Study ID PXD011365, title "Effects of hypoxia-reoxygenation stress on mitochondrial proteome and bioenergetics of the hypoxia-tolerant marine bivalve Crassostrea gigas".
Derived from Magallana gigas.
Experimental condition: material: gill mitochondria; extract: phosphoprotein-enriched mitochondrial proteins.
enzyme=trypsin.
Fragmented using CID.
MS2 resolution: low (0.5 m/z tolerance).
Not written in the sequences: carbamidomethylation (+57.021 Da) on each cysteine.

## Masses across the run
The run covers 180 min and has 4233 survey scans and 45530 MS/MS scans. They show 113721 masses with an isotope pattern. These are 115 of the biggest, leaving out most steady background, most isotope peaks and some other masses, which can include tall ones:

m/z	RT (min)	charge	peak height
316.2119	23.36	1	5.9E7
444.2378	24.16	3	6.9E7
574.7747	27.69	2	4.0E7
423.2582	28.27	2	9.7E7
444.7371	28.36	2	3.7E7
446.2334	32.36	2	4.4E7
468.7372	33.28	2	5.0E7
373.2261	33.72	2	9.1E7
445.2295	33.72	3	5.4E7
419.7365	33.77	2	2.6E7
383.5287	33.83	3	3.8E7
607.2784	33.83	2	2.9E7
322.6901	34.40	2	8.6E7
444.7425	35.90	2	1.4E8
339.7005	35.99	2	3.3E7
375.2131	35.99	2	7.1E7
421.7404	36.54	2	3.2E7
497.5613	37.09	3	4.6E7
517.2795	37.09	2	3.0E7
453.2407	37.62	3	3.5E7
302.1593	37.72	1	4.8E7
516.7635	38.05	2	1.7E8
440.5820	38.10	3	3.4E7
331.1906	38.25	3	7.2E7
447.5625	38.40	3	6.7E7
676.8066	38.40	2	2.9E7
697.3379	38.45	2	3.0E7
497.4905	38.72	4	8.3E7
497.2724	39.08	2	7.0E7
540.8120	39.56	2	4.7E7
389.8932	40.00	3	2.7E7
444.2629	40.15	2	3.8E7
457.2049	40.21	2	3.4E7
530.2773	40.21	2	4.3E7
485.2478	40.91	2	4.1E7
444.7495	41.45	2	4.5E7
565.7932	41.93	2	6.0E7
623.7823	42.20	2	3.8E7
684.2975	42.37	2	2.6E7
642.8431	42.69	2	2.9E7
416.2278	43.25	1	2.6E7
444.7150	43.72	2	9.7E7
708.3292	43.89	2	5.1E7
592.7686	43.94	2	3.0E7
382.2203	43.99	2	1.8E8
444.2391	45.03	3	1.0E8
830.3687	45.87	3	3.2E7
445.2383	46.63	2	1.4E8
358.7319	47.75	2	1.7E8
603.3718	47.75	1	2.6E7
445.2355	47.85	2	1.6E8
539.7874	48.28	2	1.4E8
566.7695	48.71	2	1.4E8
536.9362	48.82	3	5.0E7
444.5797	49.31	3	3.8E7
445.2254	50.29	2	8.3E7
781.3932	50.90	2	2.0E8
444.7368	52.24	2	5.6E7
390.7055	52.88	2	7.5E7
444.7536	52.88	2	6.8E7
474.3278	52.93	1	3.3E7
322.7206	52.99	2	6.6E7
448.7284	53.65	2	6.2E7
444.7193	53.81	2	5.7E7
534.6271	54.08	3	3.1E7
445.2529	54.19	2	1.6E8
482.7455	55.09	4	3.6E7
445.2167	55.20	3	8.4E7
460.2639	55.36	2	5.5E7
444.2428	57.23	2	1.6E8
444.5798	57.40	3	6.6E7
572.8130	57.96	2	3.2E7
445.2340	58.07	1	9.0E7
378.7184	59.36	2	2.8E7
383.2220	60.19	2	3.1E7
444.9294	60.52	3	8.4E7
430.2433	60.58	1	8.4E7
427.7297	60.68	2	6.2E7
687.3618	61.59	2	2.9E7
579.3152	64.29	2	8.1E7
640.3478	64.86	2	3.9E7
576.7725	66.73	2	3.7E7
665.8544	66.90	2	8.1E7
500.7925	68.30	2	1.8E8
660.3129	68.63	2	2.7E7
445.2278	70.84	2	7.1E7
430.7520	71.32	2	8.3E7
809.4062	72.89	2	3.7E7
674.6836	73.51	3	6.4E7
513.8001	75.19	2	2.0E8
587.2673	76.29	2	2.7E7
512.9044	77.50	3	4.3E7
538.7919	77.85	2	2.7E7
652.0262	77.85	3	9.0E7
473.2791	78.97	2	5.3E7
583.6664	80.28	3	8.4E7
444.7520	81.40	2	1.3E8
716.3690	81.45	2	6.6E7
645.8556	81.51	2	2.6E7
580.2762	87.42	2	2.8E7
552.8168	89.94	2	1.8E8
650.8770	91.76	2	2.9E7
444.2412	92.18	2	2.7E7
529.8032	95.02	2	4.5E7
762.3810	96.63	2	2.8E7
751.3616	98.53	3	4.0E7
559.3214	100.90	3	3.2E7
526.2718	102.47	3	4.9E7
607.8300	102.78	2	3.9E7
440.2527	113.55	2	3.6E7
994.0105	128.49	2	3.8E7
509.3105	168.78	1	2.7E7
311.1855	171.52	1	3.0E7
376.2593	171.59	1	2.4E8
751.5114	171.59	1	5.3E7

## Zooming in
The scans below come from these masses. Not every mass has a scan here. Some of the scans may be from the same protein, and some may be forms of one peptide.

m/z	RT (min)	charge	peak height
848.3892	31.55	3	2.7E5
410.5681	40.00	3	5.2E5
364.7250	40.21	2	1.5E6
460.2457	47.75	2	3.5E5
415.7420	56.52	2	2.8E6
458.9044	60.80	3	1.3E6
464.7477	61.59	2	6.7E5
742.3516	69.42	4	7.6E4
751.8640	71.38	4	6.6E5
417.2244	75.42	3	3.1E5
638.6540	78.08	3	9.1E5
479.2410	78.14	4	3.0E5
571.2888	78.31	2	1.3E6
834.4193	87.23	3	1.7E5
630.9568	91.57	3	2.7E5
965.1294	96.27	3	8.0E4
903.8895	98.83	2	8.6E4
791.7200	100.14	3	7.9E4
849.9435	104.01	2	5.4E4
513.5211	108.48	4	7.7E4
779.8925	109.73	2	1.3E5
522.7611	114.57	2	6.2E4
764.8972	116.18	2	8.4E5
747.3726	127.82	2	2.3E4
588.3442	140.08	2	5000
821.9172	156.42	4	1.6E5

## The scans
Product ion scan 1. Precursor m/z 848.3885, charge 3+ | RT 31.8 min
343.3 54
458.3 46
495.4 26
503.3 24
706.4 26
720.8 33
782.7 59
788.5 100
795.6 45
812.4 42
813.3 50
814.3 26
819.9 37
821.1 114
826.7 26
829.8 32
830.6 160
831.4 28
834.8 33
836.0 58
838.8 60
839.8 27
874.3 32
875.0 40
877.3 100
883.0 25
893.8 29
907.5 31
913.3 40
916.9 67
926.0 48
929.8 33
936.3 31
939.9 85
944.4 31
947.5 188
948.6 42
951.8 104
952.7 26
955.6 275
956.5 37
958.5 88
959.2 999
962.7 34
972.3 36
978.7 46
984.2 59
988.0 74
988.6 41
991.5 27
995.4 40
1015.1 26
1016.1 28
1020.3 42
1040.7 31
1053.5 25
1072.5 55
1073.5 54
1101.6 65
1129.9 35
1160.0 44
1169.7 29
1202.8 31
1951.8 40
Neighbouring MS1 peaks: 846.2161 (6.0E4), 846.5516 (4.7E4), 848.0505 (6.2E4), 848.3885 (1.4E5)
Ion assignments: no assignments
Top candidate: no confident match

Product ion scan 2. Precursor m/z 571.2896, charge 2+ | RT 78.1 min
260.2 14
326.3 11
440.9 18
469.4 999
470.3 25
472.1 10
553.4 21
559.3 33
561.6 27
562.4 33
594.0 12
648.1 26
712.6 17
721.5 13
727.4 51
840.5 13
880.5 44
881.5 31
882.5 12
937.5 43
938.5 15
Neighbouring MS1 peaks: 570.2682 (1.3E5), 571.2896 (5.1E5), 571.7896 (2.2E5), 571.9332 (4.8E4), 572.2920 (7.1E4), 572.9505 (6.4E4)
Ion assignments:
m/z 727.4: y6
m/z 937.5: y8 +PI
m/z 469.4: y8++
m/z 562.4: parent-H2O++
m/z 938.5: y8 13C
Top candidate: GFPIGCYVTK
Confidence in the match: good
Protein: Transmembrane 9 superfamily member (CGI_10008014, K1P7L5, Magallana gigas)

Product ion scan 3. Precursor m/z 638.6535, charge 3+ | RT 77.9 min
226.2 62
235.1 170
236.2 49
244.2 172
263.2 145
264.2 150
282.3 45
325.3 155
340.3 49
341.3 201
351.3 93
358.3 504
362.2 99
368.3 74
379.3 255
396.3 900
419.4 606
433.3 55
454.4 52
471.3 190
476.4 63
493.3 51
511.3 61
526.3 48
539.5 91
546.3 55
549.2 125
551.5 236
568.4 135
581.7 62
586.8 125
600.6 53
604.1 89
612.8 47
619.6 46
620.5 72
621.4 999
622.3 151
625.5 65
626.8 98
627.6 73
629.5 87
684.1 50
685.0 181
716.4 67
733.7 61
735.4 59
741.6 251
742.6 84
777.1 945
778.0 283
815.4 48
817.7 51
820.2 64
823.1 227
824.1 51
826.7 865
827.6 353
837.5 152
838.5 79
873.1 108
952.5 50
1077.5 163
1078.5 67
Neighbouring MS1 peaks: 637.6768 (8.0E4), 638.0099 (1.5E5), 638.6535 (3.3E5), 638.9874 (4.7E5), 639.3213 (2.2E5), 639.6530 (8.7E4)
Ion assignments:
m/z 526.3: y4
m/z 625.5: y5 +V
m/z 837.5: y7 +PD
m/z 419.4: y7++
m/z 952.5: y8 +D
m/z 685.0: y11++ +CQK
m/z 741.6: y12++ +L
m/z 777.1: y13++ +A
m/z 826.7: y14++ +V
m/z 551.5: y14+++
m/z 263.2: b2 +DF
m/z 362.2: b3 +V
m/z 433.3: b4 +A
m/z 546.3: b5 +L
m/z 1077.5: b9
m/z 539.5: b9++
m/z 820.2: b14++
m/z 396.3: y3-NH3
m/z 235.1: a2
m/z 838.5: y7 13C
m/z 1078.5: b9 13C
Top candidate: DFVALCQKDPDVLHEK
Confidence in the match: firm
Protein: STI1 domain-containing protein (A0A8W8L8F8, Magallana gigas)

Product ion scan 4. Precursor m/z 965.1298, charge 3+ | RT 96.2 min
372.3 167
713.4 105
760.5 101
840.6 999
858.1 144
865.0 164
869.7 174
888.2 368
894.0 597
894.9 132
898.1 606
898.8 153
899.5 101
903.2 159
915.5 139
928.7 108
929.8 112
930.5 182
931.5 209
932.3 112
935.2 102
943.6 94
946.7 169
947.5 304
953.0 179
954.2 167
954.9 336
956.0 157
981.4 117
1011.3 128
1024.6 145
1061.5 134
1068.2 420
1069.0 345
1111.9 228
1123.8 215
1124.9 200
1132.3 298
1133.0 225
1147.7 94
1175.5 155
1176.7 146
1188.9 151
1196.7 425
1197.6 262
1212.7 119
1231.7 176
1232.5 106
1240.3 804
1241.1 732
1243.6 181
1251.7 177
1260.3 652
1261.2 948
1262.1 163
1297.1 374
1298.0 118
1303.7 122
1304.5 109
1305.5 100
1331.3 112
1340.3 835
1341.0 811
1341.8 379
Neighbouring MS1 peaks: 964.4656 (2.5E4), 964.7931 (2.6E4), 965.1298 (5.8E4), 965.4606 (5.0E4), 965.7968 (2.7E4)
Ion assignments: no assignments
Top candidate: unassigned

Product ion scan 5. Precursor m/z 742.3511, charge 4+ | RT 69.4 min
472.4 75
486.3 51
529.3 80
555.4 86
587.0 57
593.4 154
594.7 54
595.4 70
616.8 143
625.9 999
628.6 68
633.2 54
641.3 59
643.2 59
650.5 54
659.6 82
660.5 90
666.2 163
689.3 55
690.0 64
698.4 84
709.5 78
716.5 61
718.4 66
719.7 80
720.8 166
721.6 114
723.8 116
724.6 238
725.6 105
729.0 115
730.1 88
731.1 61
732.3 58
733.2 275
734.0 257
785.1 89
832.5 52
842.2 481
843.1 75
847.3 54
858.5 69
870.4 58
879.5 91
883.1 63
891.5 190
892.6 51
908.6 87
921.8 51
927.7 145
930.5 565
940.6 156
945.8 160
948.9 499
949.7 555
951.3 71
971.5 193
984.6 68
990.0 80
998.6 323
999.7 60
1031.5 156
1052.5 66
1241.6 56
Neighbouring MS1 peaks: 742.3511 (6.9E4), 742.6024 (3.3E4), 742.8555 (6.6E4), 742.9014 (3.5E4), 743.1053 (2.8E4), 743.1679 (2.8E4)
Ion assignments:
m/z 593.4: y5
m/z 720.8: y12++
m/z 785.1: y13++ +Q
m/z 842.2: y14++ +N
m/z 891.5: y15++ +V
m/z 948.9: y16++ +D
m/z 998.6: y17++ +V
m/z 666.2: y17+++
m/z 927.7: y24+++
m/z 858.5: b8
m/z 971.5: b9 +L
m/z 486.3: b9++
m/z 945.8: b25+++
Top candidate: VSSKPEDDLVDVNQCNTNSDRHPILN
Confidence in the match: firm
Protein: Cytoplasmic FMR1-interacting protein (CGI_10013046, K1PWQ9, Magallana gigas)

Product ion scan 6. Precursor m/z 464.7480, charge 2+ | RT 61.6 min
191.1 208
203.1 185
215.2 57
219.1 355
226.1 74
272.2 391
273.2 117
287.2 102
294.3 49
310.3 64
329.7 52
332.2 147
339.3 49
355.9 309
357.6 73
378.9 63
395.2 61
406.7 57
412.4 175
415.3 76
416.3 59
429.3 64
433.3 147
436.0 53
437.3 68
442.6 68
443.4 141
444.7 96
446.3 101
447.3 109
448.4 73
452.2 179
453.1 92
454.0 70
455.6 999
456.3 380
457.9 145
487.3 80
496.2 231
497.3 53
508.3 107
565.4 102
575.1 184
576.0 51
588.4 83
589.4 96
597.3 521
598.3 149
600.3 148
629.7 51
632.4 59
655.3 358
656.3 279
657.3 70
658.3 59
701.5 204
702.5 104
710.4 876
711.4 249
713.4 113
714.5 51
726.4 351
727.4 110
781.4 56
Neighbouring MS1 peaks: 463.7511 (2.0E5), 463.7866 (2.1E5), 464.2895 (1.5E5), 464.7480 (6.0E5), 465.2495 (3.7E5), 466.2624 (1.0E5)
Ion assignments:
m/z 203.1: y2 +PS
m/z 496.2: y5 +GHV
m/z 597.3: y6 +T
m/z 710.4: y7 +L
m/z 355.9: y7++
m/z 781.4: y8 +A
m/z 219.1: b2 +FA
m/z 332.2: b3 +L
m/z 433.3: b4 +T
m/z 726.4: b7 +GHV
m/z 415.3: b4-H2O
m/z 191.1: a2
m/z 455.6: parent-H2O++
m/z 497.3: y5 13C
m/z 598.3: y6 13C
m/z 711.4: y7 13C
m/z 727.4: b7 13C
Top candidate: FALTGHVPS
Confidence in the match: firm
Protein: SAM domain-containing protein (A0A8W8MZ98, Magallana gigas)

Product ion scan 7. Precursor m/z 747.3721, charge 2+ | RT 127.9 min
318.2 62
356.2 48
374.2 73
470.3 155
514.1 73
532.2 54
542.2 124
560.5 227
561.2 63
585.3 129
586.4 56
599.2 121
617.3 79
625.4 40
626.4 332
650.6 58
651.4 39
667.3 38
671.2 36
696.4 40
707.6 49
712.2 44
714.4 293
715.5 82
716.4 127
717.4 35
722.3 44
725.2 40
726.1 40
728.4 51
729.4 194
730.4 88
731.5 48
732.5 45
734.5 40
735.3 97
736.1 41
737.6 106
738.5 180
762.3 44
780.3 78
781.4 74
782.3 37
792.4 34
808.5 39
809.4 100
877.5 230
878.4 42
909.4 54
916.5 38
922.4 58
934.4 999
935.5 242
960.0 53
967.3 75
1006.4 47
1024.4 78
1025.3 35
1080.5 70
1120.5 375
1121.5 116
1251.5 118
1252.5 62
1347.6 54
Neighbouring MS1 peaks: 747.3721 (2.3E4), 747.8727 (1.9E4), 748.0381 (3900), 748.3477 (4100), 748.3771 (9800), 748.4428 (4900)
Ion assignments:
m/z 470.3: y4
m/z 585.3: y5 +D
m/z 714.4: y6 +E
m/z 877.5: y7 +Y
m/z 934.4: y8 +G
m/z 1120.5: y9 +W
m/z 1251.5: y10 +M
m/z 626.4: y10++
m/z 374.2: b3 +EIM
m/z 617.3: b5 +WG
m/z 780.3: b6 +Y
m/z 909.4: b7 +E
m/z 1024.4: b8 +D
m/z 1121.5: b9 +P
m/z 1347.6: b11 +LL
m/z 696.4: y6-H2O
m/z 916.5: y8-H2O
m/z 542.2: b4-H2O
m/z 599.2: b5-H2O
m/z 762.3: b6-H2O
m/z 1006.4: b8-H2O
m/z 532.2: a4
m/z 738.5: parent-H2O++
m/z 586.4: y5 13C
m/z 715.5: y6 13C
m/z 878.4: y7 13C
m/z 935.5: y8 13C
m/z 1025.3: b8 13C
m/z 1252.5: y10 13C
Top candidate: EIMWGYEDPLLK
Confidence in the match: firm
Protein: Cytoplasmic FMR1-interacting protein (CGI_10013046, K1PWQ9, Magallana gigas)

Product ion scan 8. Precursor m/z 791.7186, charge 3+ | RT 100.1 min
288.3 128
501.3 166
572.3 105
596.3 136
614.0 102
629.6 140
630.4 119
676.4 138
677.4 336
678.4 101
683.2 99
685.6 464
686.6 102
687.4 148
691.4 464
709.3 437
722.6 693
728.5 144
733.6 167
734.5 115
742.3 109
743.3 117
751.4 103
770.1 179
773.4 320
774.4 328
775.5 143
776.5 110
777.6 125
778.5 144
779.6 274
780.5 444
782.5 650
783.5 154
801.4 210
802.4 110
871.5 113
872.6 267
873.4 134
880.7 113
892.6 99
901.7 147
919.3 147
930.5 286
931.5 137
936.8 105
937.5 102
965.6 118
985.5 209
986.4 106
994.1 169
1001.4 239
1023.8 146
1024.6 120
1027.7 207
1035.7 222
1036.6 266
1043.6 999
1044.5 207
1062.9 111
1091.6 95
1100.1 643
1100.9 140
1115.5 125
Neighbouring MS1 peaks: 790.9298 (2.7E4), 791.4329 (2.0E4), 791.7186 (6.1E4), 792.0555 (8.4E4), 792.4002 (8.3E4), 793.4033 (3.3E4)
Ion assignments:
m/z 288.3: y2 +LR
m/z 572.3: y5 +ANV
m/z 687.4: y6 +D
m/z 801.4: y7 +N
m/z 930.5: y8 +E
m/z 1001.4: y9 +A
m/z 1115.5: y10 +N
m/z 880.7: y16++
m/z 691.4: y19+++ +PTL
m/z 742.3: b6
m/z 722.6: b13++
m/z 901.7: b16++ +END
m/z 994.1: b18++ +AN
m/z 1043.6: b19++ +V
m/z 1100.1: b20++ +L
m/z 596.3: b5-H2O
m/z 501.3: y4 or b4
m/z 936.8: b17++ or y17++
m/z 802.4: y7 13C
m/z 931.5: y8 13C
Top candidate: [Acetyl]-MEPTLKPASNFNAENDANVLR
Confidence in the match: firm
Protein: Annexin (A0A8W8MLT7, Magallana gigas)

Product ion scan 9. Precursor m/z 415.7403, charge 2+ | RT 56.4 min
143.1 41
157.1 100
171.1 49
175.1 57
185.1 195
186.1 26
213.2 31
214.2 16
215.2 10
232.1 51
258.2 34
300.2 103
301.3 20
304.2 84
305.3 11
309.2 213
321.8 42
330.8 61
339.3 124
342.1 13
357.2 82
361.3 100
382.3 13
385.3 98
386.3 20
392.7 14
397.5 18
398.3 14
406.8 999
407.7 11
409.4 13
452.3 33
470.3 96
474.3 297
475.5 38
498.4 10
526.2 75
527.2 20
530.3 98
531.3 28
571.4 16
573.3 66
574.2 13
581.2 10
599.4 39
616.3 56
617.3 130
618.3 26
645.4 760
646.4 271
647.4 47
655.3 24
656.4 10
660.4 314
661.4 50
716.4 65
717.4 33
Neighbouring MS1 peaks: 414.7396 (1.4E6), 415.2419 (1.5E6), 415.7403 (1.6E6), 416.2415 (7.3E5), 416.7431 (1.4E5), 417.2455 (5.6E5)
Ion assignments:
m/z 175.1: y1 +R
m/z 232.1: y2 +G
m/z 361.3: y3 +E
m/z 474.3: y4 +L
m/z 573.3: y5 +V
m/z 660.4: y6 +S
m/z 330.8: y6++
m/z 171.1: b2 +GL
m/z 258.2: b3 +S
m/z 357.2: b4 +V
m/z 470.3: b5 +L
m/z 599.4: b6 +E
m/z 157.1: y1-H2O
m/z 339.3: b4-H2O
m/z 452.3: b5-H2O
m/z 143.1: a2
m/z 406.8: parent-H2O++
m/z 475.5: y4 13C
m/z 574.2: y5 13C
m/z 661.4: y6 13C
Top candidate: GLSVLEGR
Confidence in the match: firm
Protein: SAM domain-containing protein (A0A8W8MZ98, Magallana gigas)

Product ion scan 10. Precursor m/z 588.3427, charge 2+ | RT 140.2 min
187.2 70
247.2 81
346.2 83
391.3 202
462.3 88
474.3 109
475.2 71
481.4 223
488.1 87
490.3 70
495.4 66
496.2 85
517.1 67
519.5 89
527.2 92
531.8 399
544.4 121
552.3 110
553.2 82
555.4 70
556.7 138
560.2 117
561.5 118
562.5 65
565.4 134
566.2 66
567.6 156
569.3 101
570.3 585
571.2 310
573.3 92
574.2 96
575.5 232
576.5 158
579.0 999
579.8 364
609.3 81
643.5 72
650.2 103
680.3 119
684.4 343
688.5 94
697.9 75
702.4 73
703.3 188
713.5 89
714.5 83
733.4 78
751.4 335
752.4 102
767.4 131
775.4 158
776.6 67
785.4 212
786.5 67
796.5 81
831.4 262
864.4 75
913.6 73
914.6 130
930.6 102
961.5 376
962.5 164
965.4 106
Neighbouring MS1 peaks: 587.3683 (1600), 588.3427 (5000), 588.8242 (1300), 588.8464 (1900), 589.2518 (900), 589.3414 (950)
Ion assignments:
m/z 391.3: y3 +FPK
m/z 462.3: y4 +A
m/z 688.5: y6 +LI
m/z 775.4: y7 +S
m/z 961.5: y8 +W
m/z 481.4: y8++
m/z 488.1: b4
m/z 785.4: b7 +LIA
m/z 767.4: b7-H2O
m/z 914.6: b8-H2O
m/z 187.2: a2
m/z 573.3: a5
m/z 579.0: parent-H2O++
m/z 786.5: b7 13C
m/z 962.5: y8 13C
Top candidate: TLWSLIAFPK
Confidence in the match: fair
Protein: Cullin-5 (A0A8W8J7K7, Magallana gigas), if the peptide is right

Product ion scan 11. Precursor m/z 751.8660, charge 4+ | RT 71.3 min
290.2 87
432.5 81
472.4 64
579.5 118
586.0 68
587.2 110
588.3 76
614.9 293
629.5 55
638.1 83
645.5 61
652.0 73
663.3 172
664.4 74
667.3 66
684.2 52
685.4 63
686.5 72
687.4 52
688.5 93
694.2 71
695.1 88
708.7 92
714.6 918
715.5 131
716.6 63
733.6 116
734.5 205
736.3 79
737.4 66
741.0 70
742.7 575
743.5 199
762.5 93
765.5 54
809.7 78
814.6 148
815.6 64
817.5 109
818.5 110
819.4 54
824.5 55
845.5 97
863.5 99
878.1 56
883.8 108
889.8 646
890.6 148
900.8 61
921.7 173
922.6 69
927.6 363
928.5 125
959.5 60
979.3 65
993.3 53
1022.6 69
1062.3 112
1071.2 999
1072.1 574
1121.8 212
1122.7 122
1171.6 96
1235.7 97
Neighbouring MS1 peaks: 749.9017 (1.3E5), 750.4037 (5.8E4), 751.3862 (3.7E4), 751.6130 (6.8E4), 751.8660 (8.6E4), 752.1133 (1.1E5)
Ion assignments:
m/z 1071.2: y19++
m/z 714.6: y19+++
m/z 1171.6: y21++ +VT
m/z 889.8: y24+++ +PVE
m/z 927.6: y25+++ +L
m/z 663.3: b6
m/z 762.5: b7 +V
m/z 863.5: b8 +T
m/z 432.5: b8++
m/z 694.2: b13++
m/z 814.6: b15++ +QL
m/z 587.2: b16+++ +M
m/z 645.5: b6-H2O
m/z 845.5: b8-H2O
m/z 734.5: a7
m/z 664.4: b6 13C
Top candidate: HSLPVEVTPSDSHQLMN[Deamidated]IQGQDRETGK
Confidence in the match: speculative
Alternative assignments: HSLPVEVTPSDSHQLMNIQ[Deamidated]GQDRETGK - speculative; HSLPVEVTPSDSHQ[Deamidated]LMNIQGQDRETGK - speculative; HSLPVEVTPSDSHQLMNIQGQDRETGK picked at isotope +1 - speculative
Protein: SAM domain-containing protein (A0A8W8MZ98, Magallana gigas)

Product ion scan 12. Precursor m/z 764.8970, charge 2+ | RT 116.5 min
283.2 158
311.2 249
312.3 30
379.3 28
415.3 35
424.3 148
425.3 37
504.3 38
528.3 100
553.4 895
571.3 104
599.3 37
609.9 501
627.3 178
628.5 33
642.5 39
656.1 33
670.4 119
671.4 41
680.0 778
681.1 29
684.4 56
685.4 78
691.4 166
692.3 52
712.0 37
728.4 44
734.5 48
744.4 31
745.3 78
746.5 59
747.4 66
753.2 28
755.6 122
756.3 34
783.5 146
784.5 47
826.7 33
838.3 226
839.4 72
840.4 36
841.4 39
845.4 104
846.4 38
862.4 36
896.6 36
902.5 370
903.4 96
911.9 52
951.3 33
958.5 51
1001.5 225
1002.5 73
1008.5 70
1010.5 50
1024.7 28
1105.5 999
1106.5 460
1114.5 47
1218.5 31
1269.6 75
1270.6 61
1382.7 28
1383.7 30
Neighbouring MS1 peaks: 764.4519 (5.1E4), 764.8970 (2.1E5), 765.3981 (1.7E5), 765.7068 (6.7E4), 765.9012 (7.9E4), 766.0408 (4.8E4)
Ion assignments:
m/z 571.3: y4
m/z 670.4: y5 +V
m/z 838.3: y7 +AP
m/z 1008.5: y9 +GL
m/z 1105.5: y10 +P
m/z 553.4: y10++
m/z 609.9: y11++ +L
m/z 311.2: b2 +FY
m/z 424.3: b3 +L
m/z 691.4: b6 +PGL
m/z 958.5: b9 +APV
m/z 1382.7: b12 +TYC
m/z 744.4: b7-H2O
m/z 841.4: b8-H2O
m/z 283.2: a2
m/z 734.5: a7
m/z 755.6: parent-H2O++
m/z 425.3: b3 13C
m/z 671.4: y5 13C
m/z 692.3: b6 13C
m/z 839.4: y7 13C
m/z 1106.5: y10 13C
m/z 1383.7: b12 13C
Top candidate: FYLPGLAPVTYCK
Confidence in the match: firm
Protein: Transmembrane 9 superfamily member (CGI_10008014, K1P7L5, Magallana gigas)

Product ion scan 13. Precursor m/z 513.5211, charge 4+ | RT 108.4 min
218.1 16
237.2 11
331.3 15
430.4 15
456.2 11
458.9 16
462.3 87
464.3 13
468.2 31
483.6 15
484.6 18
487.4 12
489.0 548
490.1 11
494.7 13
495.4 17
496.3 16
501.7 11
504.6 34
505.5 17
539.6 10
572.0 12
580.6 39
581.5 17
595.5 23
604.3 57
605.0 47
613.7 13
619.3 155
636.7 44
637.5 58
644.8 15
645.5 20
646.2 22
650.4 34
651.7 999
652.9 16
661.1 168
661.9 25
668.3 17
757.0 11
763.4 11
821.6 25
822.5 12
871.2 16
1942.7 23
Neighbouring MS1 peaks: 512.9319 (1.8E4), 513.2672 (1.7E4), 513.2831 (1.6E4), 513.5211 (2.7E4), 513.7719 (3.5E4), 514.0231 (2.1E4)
Ion assignments:
m/z 821.6: y13++
m/z 619.3: y15+++ +NV
m/z 651.7: y16+++ +P
m/z 580.6: b10++
m/z 468.2: b12+++ +EL
m/z 462.3: y11+++ or b12-H2O+++
Top candidate: VPNVEELKIHELGEWMK
Confidence in the match: firm
Protein: SAM domain-containing protein (A0A8W8MZ98, Magallana gigas)

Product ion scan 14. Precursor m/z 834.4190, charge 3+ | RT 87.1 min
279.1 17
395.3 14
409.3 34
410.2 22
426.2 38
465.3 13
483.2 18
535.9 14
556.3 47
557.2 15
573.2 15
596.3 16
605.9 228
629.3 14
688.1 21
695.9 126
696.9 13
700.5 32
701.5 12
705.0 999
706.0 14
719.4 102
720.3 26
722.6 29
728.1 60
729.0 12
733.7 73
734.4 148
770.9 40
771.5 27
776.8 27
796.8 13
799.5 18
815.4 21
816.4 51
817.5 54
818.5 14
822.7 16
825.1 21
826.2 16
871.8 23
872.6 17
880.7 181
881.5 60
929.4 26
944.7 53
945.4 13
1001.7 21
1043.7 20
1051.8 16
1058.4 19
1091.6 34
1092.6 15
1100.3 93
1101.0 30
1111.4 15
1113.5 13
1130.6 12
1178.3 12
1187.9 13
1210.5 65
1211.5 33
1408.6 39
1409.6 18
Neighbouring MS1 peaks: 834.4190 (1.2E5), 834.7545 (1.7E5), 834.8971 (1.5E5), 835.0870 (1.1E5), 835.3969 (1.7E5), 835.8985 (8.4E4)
Against scan 8, this peptide measures about 128.10 Da heavier. The peaks in common include that scan's b13++. Moved by the same mass, divided by the ion's charge: scan 8's y5 to 700.5 (y6 here), y6 to 815.4 (y7 here), y7 to 929.4 (y8 here), y16++ to 944.7 (y17++ here).
Ion assignments:
m/z 700.5: y6
m/z 815.4: y7 +D
m/z 929.4: y8 +N
m/z 695.9: y12++
m/z 880.7: y16++
m/z 944.7: y17++ +K
m/z 776.8: y21+++
m/z 722.6: b13++
m/z 1100.3: y20++ or b20++
m/z 701.5: y6 13C
Top candidate: [Acetyl]-MEPTLKPASNFNAENDANVLRK
Confidence in the match: firm
Protein: Annexin (A0A8W8MLT7, Magallana gigas)

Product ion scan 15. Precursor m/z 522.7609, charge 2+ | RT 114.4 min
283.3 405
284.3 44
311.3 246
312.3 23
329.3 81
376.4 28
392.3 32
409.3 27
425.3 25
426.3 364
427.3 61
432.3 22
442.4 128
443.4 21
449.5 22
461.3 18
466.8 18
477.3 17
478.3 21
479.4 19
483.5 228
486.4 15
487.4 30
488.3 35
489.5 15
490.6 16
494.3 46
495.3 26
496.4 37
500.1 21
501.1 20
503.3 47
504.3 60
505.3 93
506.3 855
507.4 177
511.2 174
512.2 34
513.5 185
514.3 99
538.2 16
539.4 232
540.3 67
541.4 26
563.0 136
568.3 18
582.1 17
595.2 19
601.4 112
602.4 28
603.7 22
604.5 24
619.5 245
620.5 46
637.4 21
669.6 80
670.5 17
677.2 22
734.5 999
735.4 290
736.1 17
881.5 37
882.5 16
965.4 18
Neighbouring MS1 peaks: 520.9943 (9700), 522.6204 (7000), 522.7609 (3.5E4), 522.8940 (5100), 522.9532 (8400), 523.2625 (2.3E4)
Ion assignments:
m/z 409.3: y3 +FSR
m/z 506.3: y4 +P
m/z 619.5: y5 +L
m/z 734.5: y6 +D
m/z 881.5: y7 +F
m/z 311.3: b2 +YF
m/z 426.3: b3 +D
m/z 539.4: b4 +L
m/z 392.3: y3-NH3
m/z 488.3: y4-H2O
m/z 283.3: a2
m/z 427.3: b3 13C
m/z 507.4: y4 13C
m/z 540.3: b4 13C
m/z 620.5: y5 13C
m/z 735.4: y6 13C
m/z 882.5: y7 13C
Top candidate: YFDLPFSR
Confidence in the match: firm
Protein: Metalloendopeptidase OMA1, mitochondrial (A0A8W8NXM2, Magallana gigas)

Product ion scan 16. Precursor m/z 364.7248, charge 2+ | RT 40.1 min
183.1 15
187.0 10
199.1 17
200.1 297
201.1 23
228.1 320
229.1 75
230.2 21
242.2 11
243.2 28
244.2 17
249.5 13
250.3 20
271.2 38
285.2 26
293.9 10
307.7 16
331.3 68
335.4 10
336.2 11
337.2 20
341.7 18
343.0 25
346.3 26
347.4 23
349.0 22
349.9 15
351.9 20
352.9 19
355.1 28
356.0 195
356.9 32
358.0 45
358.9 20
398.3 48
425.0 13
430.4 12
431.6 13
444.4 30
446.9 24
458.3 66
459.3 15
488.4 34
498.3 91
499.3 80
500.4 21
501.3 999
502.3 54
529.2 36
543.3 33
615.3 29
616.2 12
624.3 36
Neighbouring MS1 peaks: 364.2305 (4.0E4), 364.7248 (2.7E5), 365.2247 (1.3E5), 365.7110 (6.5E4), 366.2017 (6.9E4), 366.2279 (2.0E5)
Ion assignments:
m/z 331.3: y3 +GVR
m/z 444.4: y4 +L
m/z 501.3: y5 +G
m/z 228.1: b2 +NI
m/z 285.2: b3 +G
m/z 398.3: b4 +L
m/z 200.1: a2
m/z 356.0: parent-H2O++
m/z 502.3: y5 13C
Top candidate: NIGLGVR
Confidence in the match: good
Protein: FAD-dependent oxidoreductase domain-containing protein 1 (A0A8W8LD85, Magallana gigas)

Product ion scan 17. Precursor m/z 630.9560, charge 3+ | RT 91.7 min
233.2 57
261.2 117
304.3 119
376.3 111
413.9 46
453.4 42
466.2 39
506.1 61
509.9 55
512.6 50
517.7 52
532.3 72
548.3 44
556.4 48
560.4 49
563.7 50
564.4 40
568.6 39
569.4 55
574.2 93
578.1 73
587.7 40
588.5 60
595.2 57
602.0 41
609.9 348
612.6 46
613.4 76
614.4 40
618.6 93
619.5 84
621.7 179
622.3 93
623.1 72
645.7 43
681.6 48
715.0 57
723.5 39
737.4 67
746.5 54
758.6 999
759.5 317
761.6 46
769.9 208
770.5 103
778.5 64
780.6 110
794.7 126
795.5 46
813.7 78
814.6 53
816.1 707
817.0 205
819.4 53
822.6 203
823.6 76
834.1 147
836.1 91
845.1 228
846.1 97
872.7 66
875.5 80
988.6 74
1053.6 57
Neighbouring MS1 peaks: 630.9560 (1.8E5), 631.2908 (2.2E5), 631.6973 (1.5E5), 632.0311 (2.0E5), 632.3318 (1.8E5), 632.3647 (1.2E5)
Ion assignments: no assignments
Top candidate: no reliable match

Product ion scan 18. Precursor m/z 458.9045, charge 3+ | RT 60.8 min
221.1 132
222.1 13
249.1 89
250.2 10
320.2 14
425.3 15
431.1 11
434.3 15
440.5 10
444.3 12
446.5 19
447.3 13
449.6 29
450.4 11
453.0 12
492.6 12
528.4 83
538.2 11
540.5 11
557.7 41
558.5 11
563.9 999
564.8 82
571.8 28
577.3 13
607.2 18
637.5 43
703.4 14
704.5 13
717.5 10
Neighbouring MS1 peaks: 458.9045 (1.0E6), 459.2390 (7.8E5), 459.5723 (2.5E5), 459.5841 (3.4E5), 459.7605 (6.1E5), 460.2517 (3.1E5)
Ion assignments:
m/z 563.9: y11++
m/z 637.5: y12++ +F
m/z 249.1: b2 +TF
m/z 571.8: b11++
m/z 221.1: a2
Top candidate: TFAAEIAHNVSSK
Confidence in the match: firm
Protein: Sacsin (CGI_10017292, K1Q227, Magallana gigas)

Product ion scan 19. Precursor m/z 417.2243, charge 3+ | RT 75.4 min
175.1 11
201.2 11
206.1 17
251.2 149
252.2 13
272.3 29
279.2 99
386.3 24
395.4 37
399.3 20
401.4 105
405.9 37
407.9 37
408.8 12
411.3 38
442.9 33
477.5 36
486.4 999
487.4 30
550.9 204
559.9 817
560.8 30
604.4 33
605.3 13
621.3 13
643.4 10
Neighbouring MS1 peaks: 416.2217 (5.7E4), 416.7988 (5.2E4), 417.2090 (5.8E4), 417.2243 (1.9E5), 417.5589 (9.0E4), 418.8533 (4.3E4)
Ion assignments:
m/z 272.3: y2 +PR
m/z 643.4: y5 +EEI
m/z 386.3: y6++ +K
m/z 442.9: y7++ +L
m/z 486.4: y8++ +S
m/z 559.9: y9++ +F
m/z 279.2: b2 +MF
m/z 477.5: y8-H2O++
m/z 550.9: y9-H2O++
m/z 251.2: a2
m/z 411.3: parent-H2O+++
Top candidate: MFSLKEEIPR
Confidence in the match: firm
Protein: FAD-dependent oxidoreductase domain-containing protein 1 (A0A8W8LD85, Magallana gigas)

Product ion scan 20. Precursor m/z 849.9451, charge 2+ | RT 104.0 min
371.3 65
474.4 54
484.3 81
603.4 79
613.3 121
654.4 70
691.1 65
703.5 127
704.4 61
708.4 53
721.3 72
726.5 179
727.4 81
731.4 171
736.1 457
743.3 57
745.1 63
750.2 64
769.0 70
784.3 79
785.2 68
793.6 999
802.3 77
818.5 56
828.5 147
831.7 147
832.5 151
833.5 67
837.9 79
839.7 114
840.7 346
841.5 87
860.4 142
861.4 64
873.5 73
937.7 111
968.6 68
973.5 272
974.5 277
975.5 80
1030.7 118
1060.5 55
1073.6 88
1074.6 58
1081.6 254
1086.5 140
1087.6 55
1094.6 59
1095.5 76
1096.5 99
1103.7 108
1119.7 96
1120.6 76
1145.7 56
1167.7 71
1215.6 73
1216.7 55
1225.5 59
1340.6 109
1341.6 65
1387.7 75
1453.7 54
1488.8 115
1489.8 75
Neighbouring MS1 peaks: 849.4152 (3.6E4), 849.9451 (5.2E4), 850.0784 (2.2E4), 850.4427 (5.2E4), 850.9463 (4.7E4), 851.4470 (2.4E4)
Ion assignments:
m/z 474.4: y4
m/z 603.4: y5 +E
m/z 731.4: y6 +Q
m/z 860.4: y7 +E
m/z 973.5: y8 +L
m/z 1086.5: y9 +I
m/z 1215.6: y10 +E
m/z 1387.7: y12 +GD
m/z 1488.8: y13 +T
m/z 745.1: y13++
m/z 793.6: y14++ +P
m/z 484.3: b5
m/z 613.3: b6 +E
m/z 726.5: b7 +I
m/z 968.6: b9 +LE
m/z 1096.5: b10 +Q
m/z 1225.5: b11 +E
m/z 1340.6: b12 +D
m/z 1453.7: b13 +I
m/z 736.1: y13-H2O++
m/z 708.4: b7-H2O
m/z 840.7: parent-H2O++
m/z 727.4: b7 13C
m/z 861.4: y7 13C
m/z 1087.6: y9 13C
m/z 1216.7: y10 13C
m/z 1341.6: b12 13C
m/z 1489.8: y13 13C
Top candidate: IPTGDEILEQEDIVK
Confidence in the match: firm
Protein: Glycogen [starch] synthase (CGI_10017418, K1QSC1, Magallana gigas)

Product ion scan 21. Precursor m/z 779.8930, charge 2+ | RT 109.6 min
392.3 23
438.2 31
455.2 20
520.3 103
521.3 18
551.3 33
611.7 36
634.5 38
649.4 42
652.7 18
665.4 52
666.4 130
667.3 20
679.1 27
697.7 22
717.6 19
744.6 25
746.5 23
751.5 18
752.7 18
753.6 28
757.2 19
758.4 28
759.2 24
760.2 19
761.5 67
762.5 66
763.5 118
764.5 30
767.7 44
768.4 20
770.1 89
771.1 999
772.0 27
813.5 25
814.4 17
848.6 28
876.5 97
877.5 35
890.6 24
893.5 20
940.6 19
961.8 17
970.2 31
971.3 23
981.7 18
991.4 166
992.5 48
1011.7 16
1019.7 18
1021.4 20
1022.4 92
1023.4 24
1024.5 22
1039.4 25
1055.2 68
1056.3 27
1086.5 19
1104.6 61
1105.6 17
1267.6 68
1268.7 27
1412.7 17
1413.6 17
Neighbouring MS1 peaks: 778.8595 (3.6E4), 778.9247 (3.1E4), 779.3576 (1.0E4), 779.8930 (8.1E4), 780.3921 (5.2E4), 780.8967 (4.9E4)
Ion assignments:
m/z 520.3: y4
m/z 649.4: y5 +E
m/z 763.5: y6 +N
m/z 876.5: y7 +L
m/z 991.4: y8 +D
m/z 1104.6: y9 +L
m/z 1267.6: y10 +Y
m/z 634.5: y10++
m/z 455.2: b3 +QYY
m/z 1039.4: b8
m/z 438.2: b3-NH3
m/z 551.3: b4-NH3
m/z 665.4: b5-H2O
m/z 666.4: b5-NH3
m/z 1021.4: b8-H2O
m/z 1022.4: b8-NH3
m/z 771.1: parent-H2O++
m/z 521.3: y4 13C
m/z 667.3: b5-NH3 13C
m/z 764.5: y6 13C
m/z 877.5: y7 13C
m/z 992.5: y8 13C
m/z 1023.4: b8-NH3 13C
m/z 1105.6: y9 13C
m/z 1268.7: y10 13C
Top candidate: QYYLDLNEPYLK
Confidence in the match: firm
Protein: receptor protein-tyrosine kinase (A0A8W8LMA4, Magallana gigas)

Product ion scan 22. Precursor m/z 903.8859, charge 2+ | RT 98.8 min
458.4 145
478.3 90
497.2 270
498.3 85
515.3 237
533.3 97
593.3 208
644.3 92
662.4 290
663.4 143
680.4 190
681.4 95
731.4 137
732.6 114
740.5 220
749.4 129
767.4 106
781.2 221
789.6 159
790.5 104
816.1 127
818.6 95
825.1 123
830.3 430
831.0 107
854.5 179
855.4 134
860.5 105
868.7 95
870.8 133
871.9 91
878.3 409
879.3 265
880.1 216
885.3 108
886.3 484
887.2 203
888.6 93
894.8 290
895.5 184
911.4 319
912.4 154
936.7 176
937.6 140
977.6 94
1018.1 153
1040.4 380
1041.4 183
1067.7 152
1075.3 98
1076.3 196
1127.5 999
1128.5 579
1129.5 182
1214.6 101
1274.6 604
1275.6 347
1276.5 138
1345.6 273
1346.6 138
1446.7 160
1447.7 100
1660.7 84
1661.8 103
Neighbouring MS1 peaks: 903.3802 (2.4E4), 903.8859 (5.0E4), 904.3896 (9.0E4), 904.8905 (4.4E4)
Ion assignments:
m/z 478.3: y4
m/z 593.3: y5 +D
m/z 740.5: y6 +F
m/z 854.5: y7 +N
m/z 911.4: y8 +G
m/z 1040.4: y9 +E
m/z 1127.5: y10 +S
m/z 1274.6: y11 +F
m/z 1345.6: y12 +A
m/z 1446.7: y13 +T
m/z 789.6: y14++ +M
m/z 825.1: y15++ +A
m/z 860.5: y16++ +A
m/z 533.3: b6
m/z 680.4: b7 +F
m/z 767.4: b8 +S
m/z 1214.6: b12
m/z 1660.7: b16
m/z 515.3: b6-H2O
m/z 662.4: b7-H2O
m/z 749.4: b8-H2O
m/z 894.8: parent-H2O++
m/z 663.4: b7-H2O 13C
m/z 681.4: b7 13C
m/z 912.4: y8 13C
m/z 1041.4: y9 13C
m/z 1128.5: y10 13C
m/z 1275.6: y11 13C
m/z 1346.6: y12 13C
m/z 1447.7: y13 13C
m/z 1661.8: b16 13C
Top candidate: SAAMTAFSEGNFDEAMK
Confidence in the match: firm
Protein: STI1 domain-containing protein (A0A8W8L8F8, Magallana gigas)

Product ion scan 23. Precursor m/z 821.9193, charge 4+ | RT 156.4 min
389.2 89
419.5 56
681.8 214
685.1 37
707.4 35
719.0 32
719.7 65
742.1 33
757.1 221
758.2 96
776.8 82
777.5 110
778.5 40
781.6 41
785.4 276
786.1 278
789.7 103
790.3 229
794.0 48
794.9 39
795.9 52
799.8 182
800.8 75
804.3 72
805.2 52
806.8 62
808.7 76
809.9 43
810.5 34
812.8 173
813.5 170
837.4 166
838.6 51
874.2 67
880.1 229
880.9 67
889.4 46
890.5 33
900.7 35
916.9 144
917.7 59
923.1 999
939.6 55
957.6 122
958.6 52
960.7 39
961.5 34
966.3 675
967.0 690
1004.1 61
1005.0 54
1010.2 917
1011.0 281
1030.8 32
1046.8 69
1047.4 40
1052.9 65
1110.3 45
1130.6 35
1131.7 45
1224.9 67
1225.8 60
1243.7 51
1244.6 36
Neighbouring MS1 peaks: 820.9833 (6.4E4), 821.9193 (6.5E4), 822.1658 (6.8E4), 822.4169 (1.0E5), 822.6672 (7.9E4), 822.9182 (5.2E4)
Compared with scan 3, this peptide measures about 1370.71 Da heavier. Shared peaks include that scan's y7 and y13++. Moved by the same mass, divided by the ion's charge: that scan's b9++ to 1224.9 (b20++ here).
Ion assignments:
m/z 837.4: y7
m/z 776.8: y13++
m/z 957.6: y16++ +DFV
m/z 681.8: y17+++ +K
m/z 757.1: y19+++ +LL
m/z 799.8: y20+++ +Q
m/z 880.1: y22+++ +QL
m/z 966.3: y24+++ +MQ
m/z 1010.2: y25+++ +M
m/z 389.2: b3 +[Acetyl]-SQM
m/z 889.4: b7
m/z 1130.6: b9 +QL
m/z 1243.7: b10 +L
m/z 1224.9: b20++
m/z 838.6: y7 13C
m/z 890.5: b7 13C
m/z 1244.6: b10 13C
Top candidate: [Acetyl]-SQMMQQLQLLKDFVALCQKDPDVLHEK
Confidence in the match: good
Protein: STI1 domain-containing protein (A0A8W8L8F8, Magallana gigas)

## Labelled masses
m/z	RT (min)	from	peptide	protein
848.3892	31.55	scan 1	no label	-
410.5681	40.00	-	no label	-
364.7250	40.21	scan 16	NIGLGVR	FAD-dependent oxidoreductase domain-containing protein 1 (A0A8W8LD85)
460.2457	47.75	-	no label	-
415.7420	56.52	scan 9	GLSVLEGR	SAM domain-containing protein (A0A8W8MZ98)
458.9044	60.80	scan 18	TFAAEIAHNVSSK	Sacsin (K1Q227)
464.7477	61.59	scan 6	FALTGHVPS	SAM domain-containing protein (A0A8W8MZ98)
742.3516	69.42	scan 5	VSSKPEDDLVDVNQCNTNSDRHPILN	Cytoplasmic FMR1-interacting protein (K1PWQ9)
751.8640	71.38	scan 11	HSLPVEVTPSDSHQLMN[Deamidated]IQGQDRETGK (modification uncertain)	SAM domain-containing protein (A0A8W8MZ98)
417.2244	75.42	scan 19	MFSLKEEIPR	FAD-dependent oxidoreductase domain-containing protein 1 (A0A8W8LD85)
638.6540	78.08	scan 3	DFVALCQKDPDVLHEK	STI1 domain-containing protein (A0A8W8L8F8)
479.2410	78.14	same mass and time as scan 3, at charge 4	DFVALCQKDPDVLHEK	STI1 domain-containing protein (A0A8W8L8F8)
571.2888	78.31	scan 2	GFPIGCYVTK	Transmembrane 9 superfamily member (K1P7L5)
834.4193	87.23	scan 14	[Acetyl]-MEPTLKPASNFNAENDANVLRK	Annexin (A0A8W8MLT7)
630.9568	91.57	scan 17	no label	-
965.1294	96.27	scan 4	no label	-
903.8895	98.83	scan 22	SAAMTAFSEGNFDEAMK	STI1 domain-containing protein (A0A8W8L8F8)
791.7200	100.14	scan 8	[Acetyl]-MEPTLKPASNFNAENDANVLR	Annexin (A0A8W8MLT7)
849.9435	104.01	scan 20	IPTGDEILEQEDIVK	Glycogen [starch] synthase (K1QSC1)
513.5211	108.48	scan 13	VPNVEELKIHELGEWMK	SAM domain-containing protein (A0A8W8MZ98)
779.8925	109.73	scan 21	QYYLDLNEPYLK	receptor protein-tyrosine kinase (A0A8W8LMA4)
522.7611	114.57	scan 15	YFDLPFSR	Metalloendopeptidase OMA1, mitochondrial (A0A8W8NXM2)
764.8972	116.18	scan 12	FYLPGLAPVTYCK	Transmembrane 9 superfamily member (K1P7L5)
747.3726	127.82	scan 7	EIMWGYEDPLLK	Cytoplasmic FMR1-interacting protein (K1PWQ9)
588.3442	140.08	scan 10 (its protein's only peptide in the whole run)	TLWSLIAFPK (uncertain)	Cullin-5 (A0A8W8J7K7), if the peptide is right (rests on one peptide)
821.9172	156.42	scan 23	[Acetyl]-SQMMQQLQLLKDFVALCQKDPDVLHEK	STI1 domain-containing protein (A0A8W8L8F8)

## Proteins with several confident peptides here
- Scans 2 and 12: 2 peptides of Transmembrane 9 superfamily member (CGI_10008014, K1P7L5, Magallana gigas). These scans cover residues 18-30 and 158-167 of its 652 residues.
- Scans 3, 22 and 23: 3 peptides of STI1 domain-containing protein (A0A8W8L8F8, Magallana gigas). These scans cover residues 2-28 and 121-137 of its 427 residues.
- Scans 5 and 7: 2 peptides of Cytoplasmic FMR1-interacting protein (CGI_10013046, K1PWQ9, Magallana gigas). These scans cover residues 1431-1442 and 1729-1754 of its 1754 residues.
- Scans 6, 9, 11 and 13: 4 peptides of SAM domain-containing protein (A0A8W8MZ98, Magallana gigas). These scans cover residues 151-158, 192-218, 419-435 and 481-489 of its 489 residues.
- Scans 8 and 14: 2 peptides of Annexin (A0A8W8MLT7, Magallana gigas). These scans cover residues 1-22 of its 409 residues.
- Scans 16 and 19: 2 peptides of FAD-dependent oxidoreductase domain-containing protein 1 (A0A8W8LD85, Magallana gigas). These scans cover residues 35-44 and 212-218 of its 461 residues.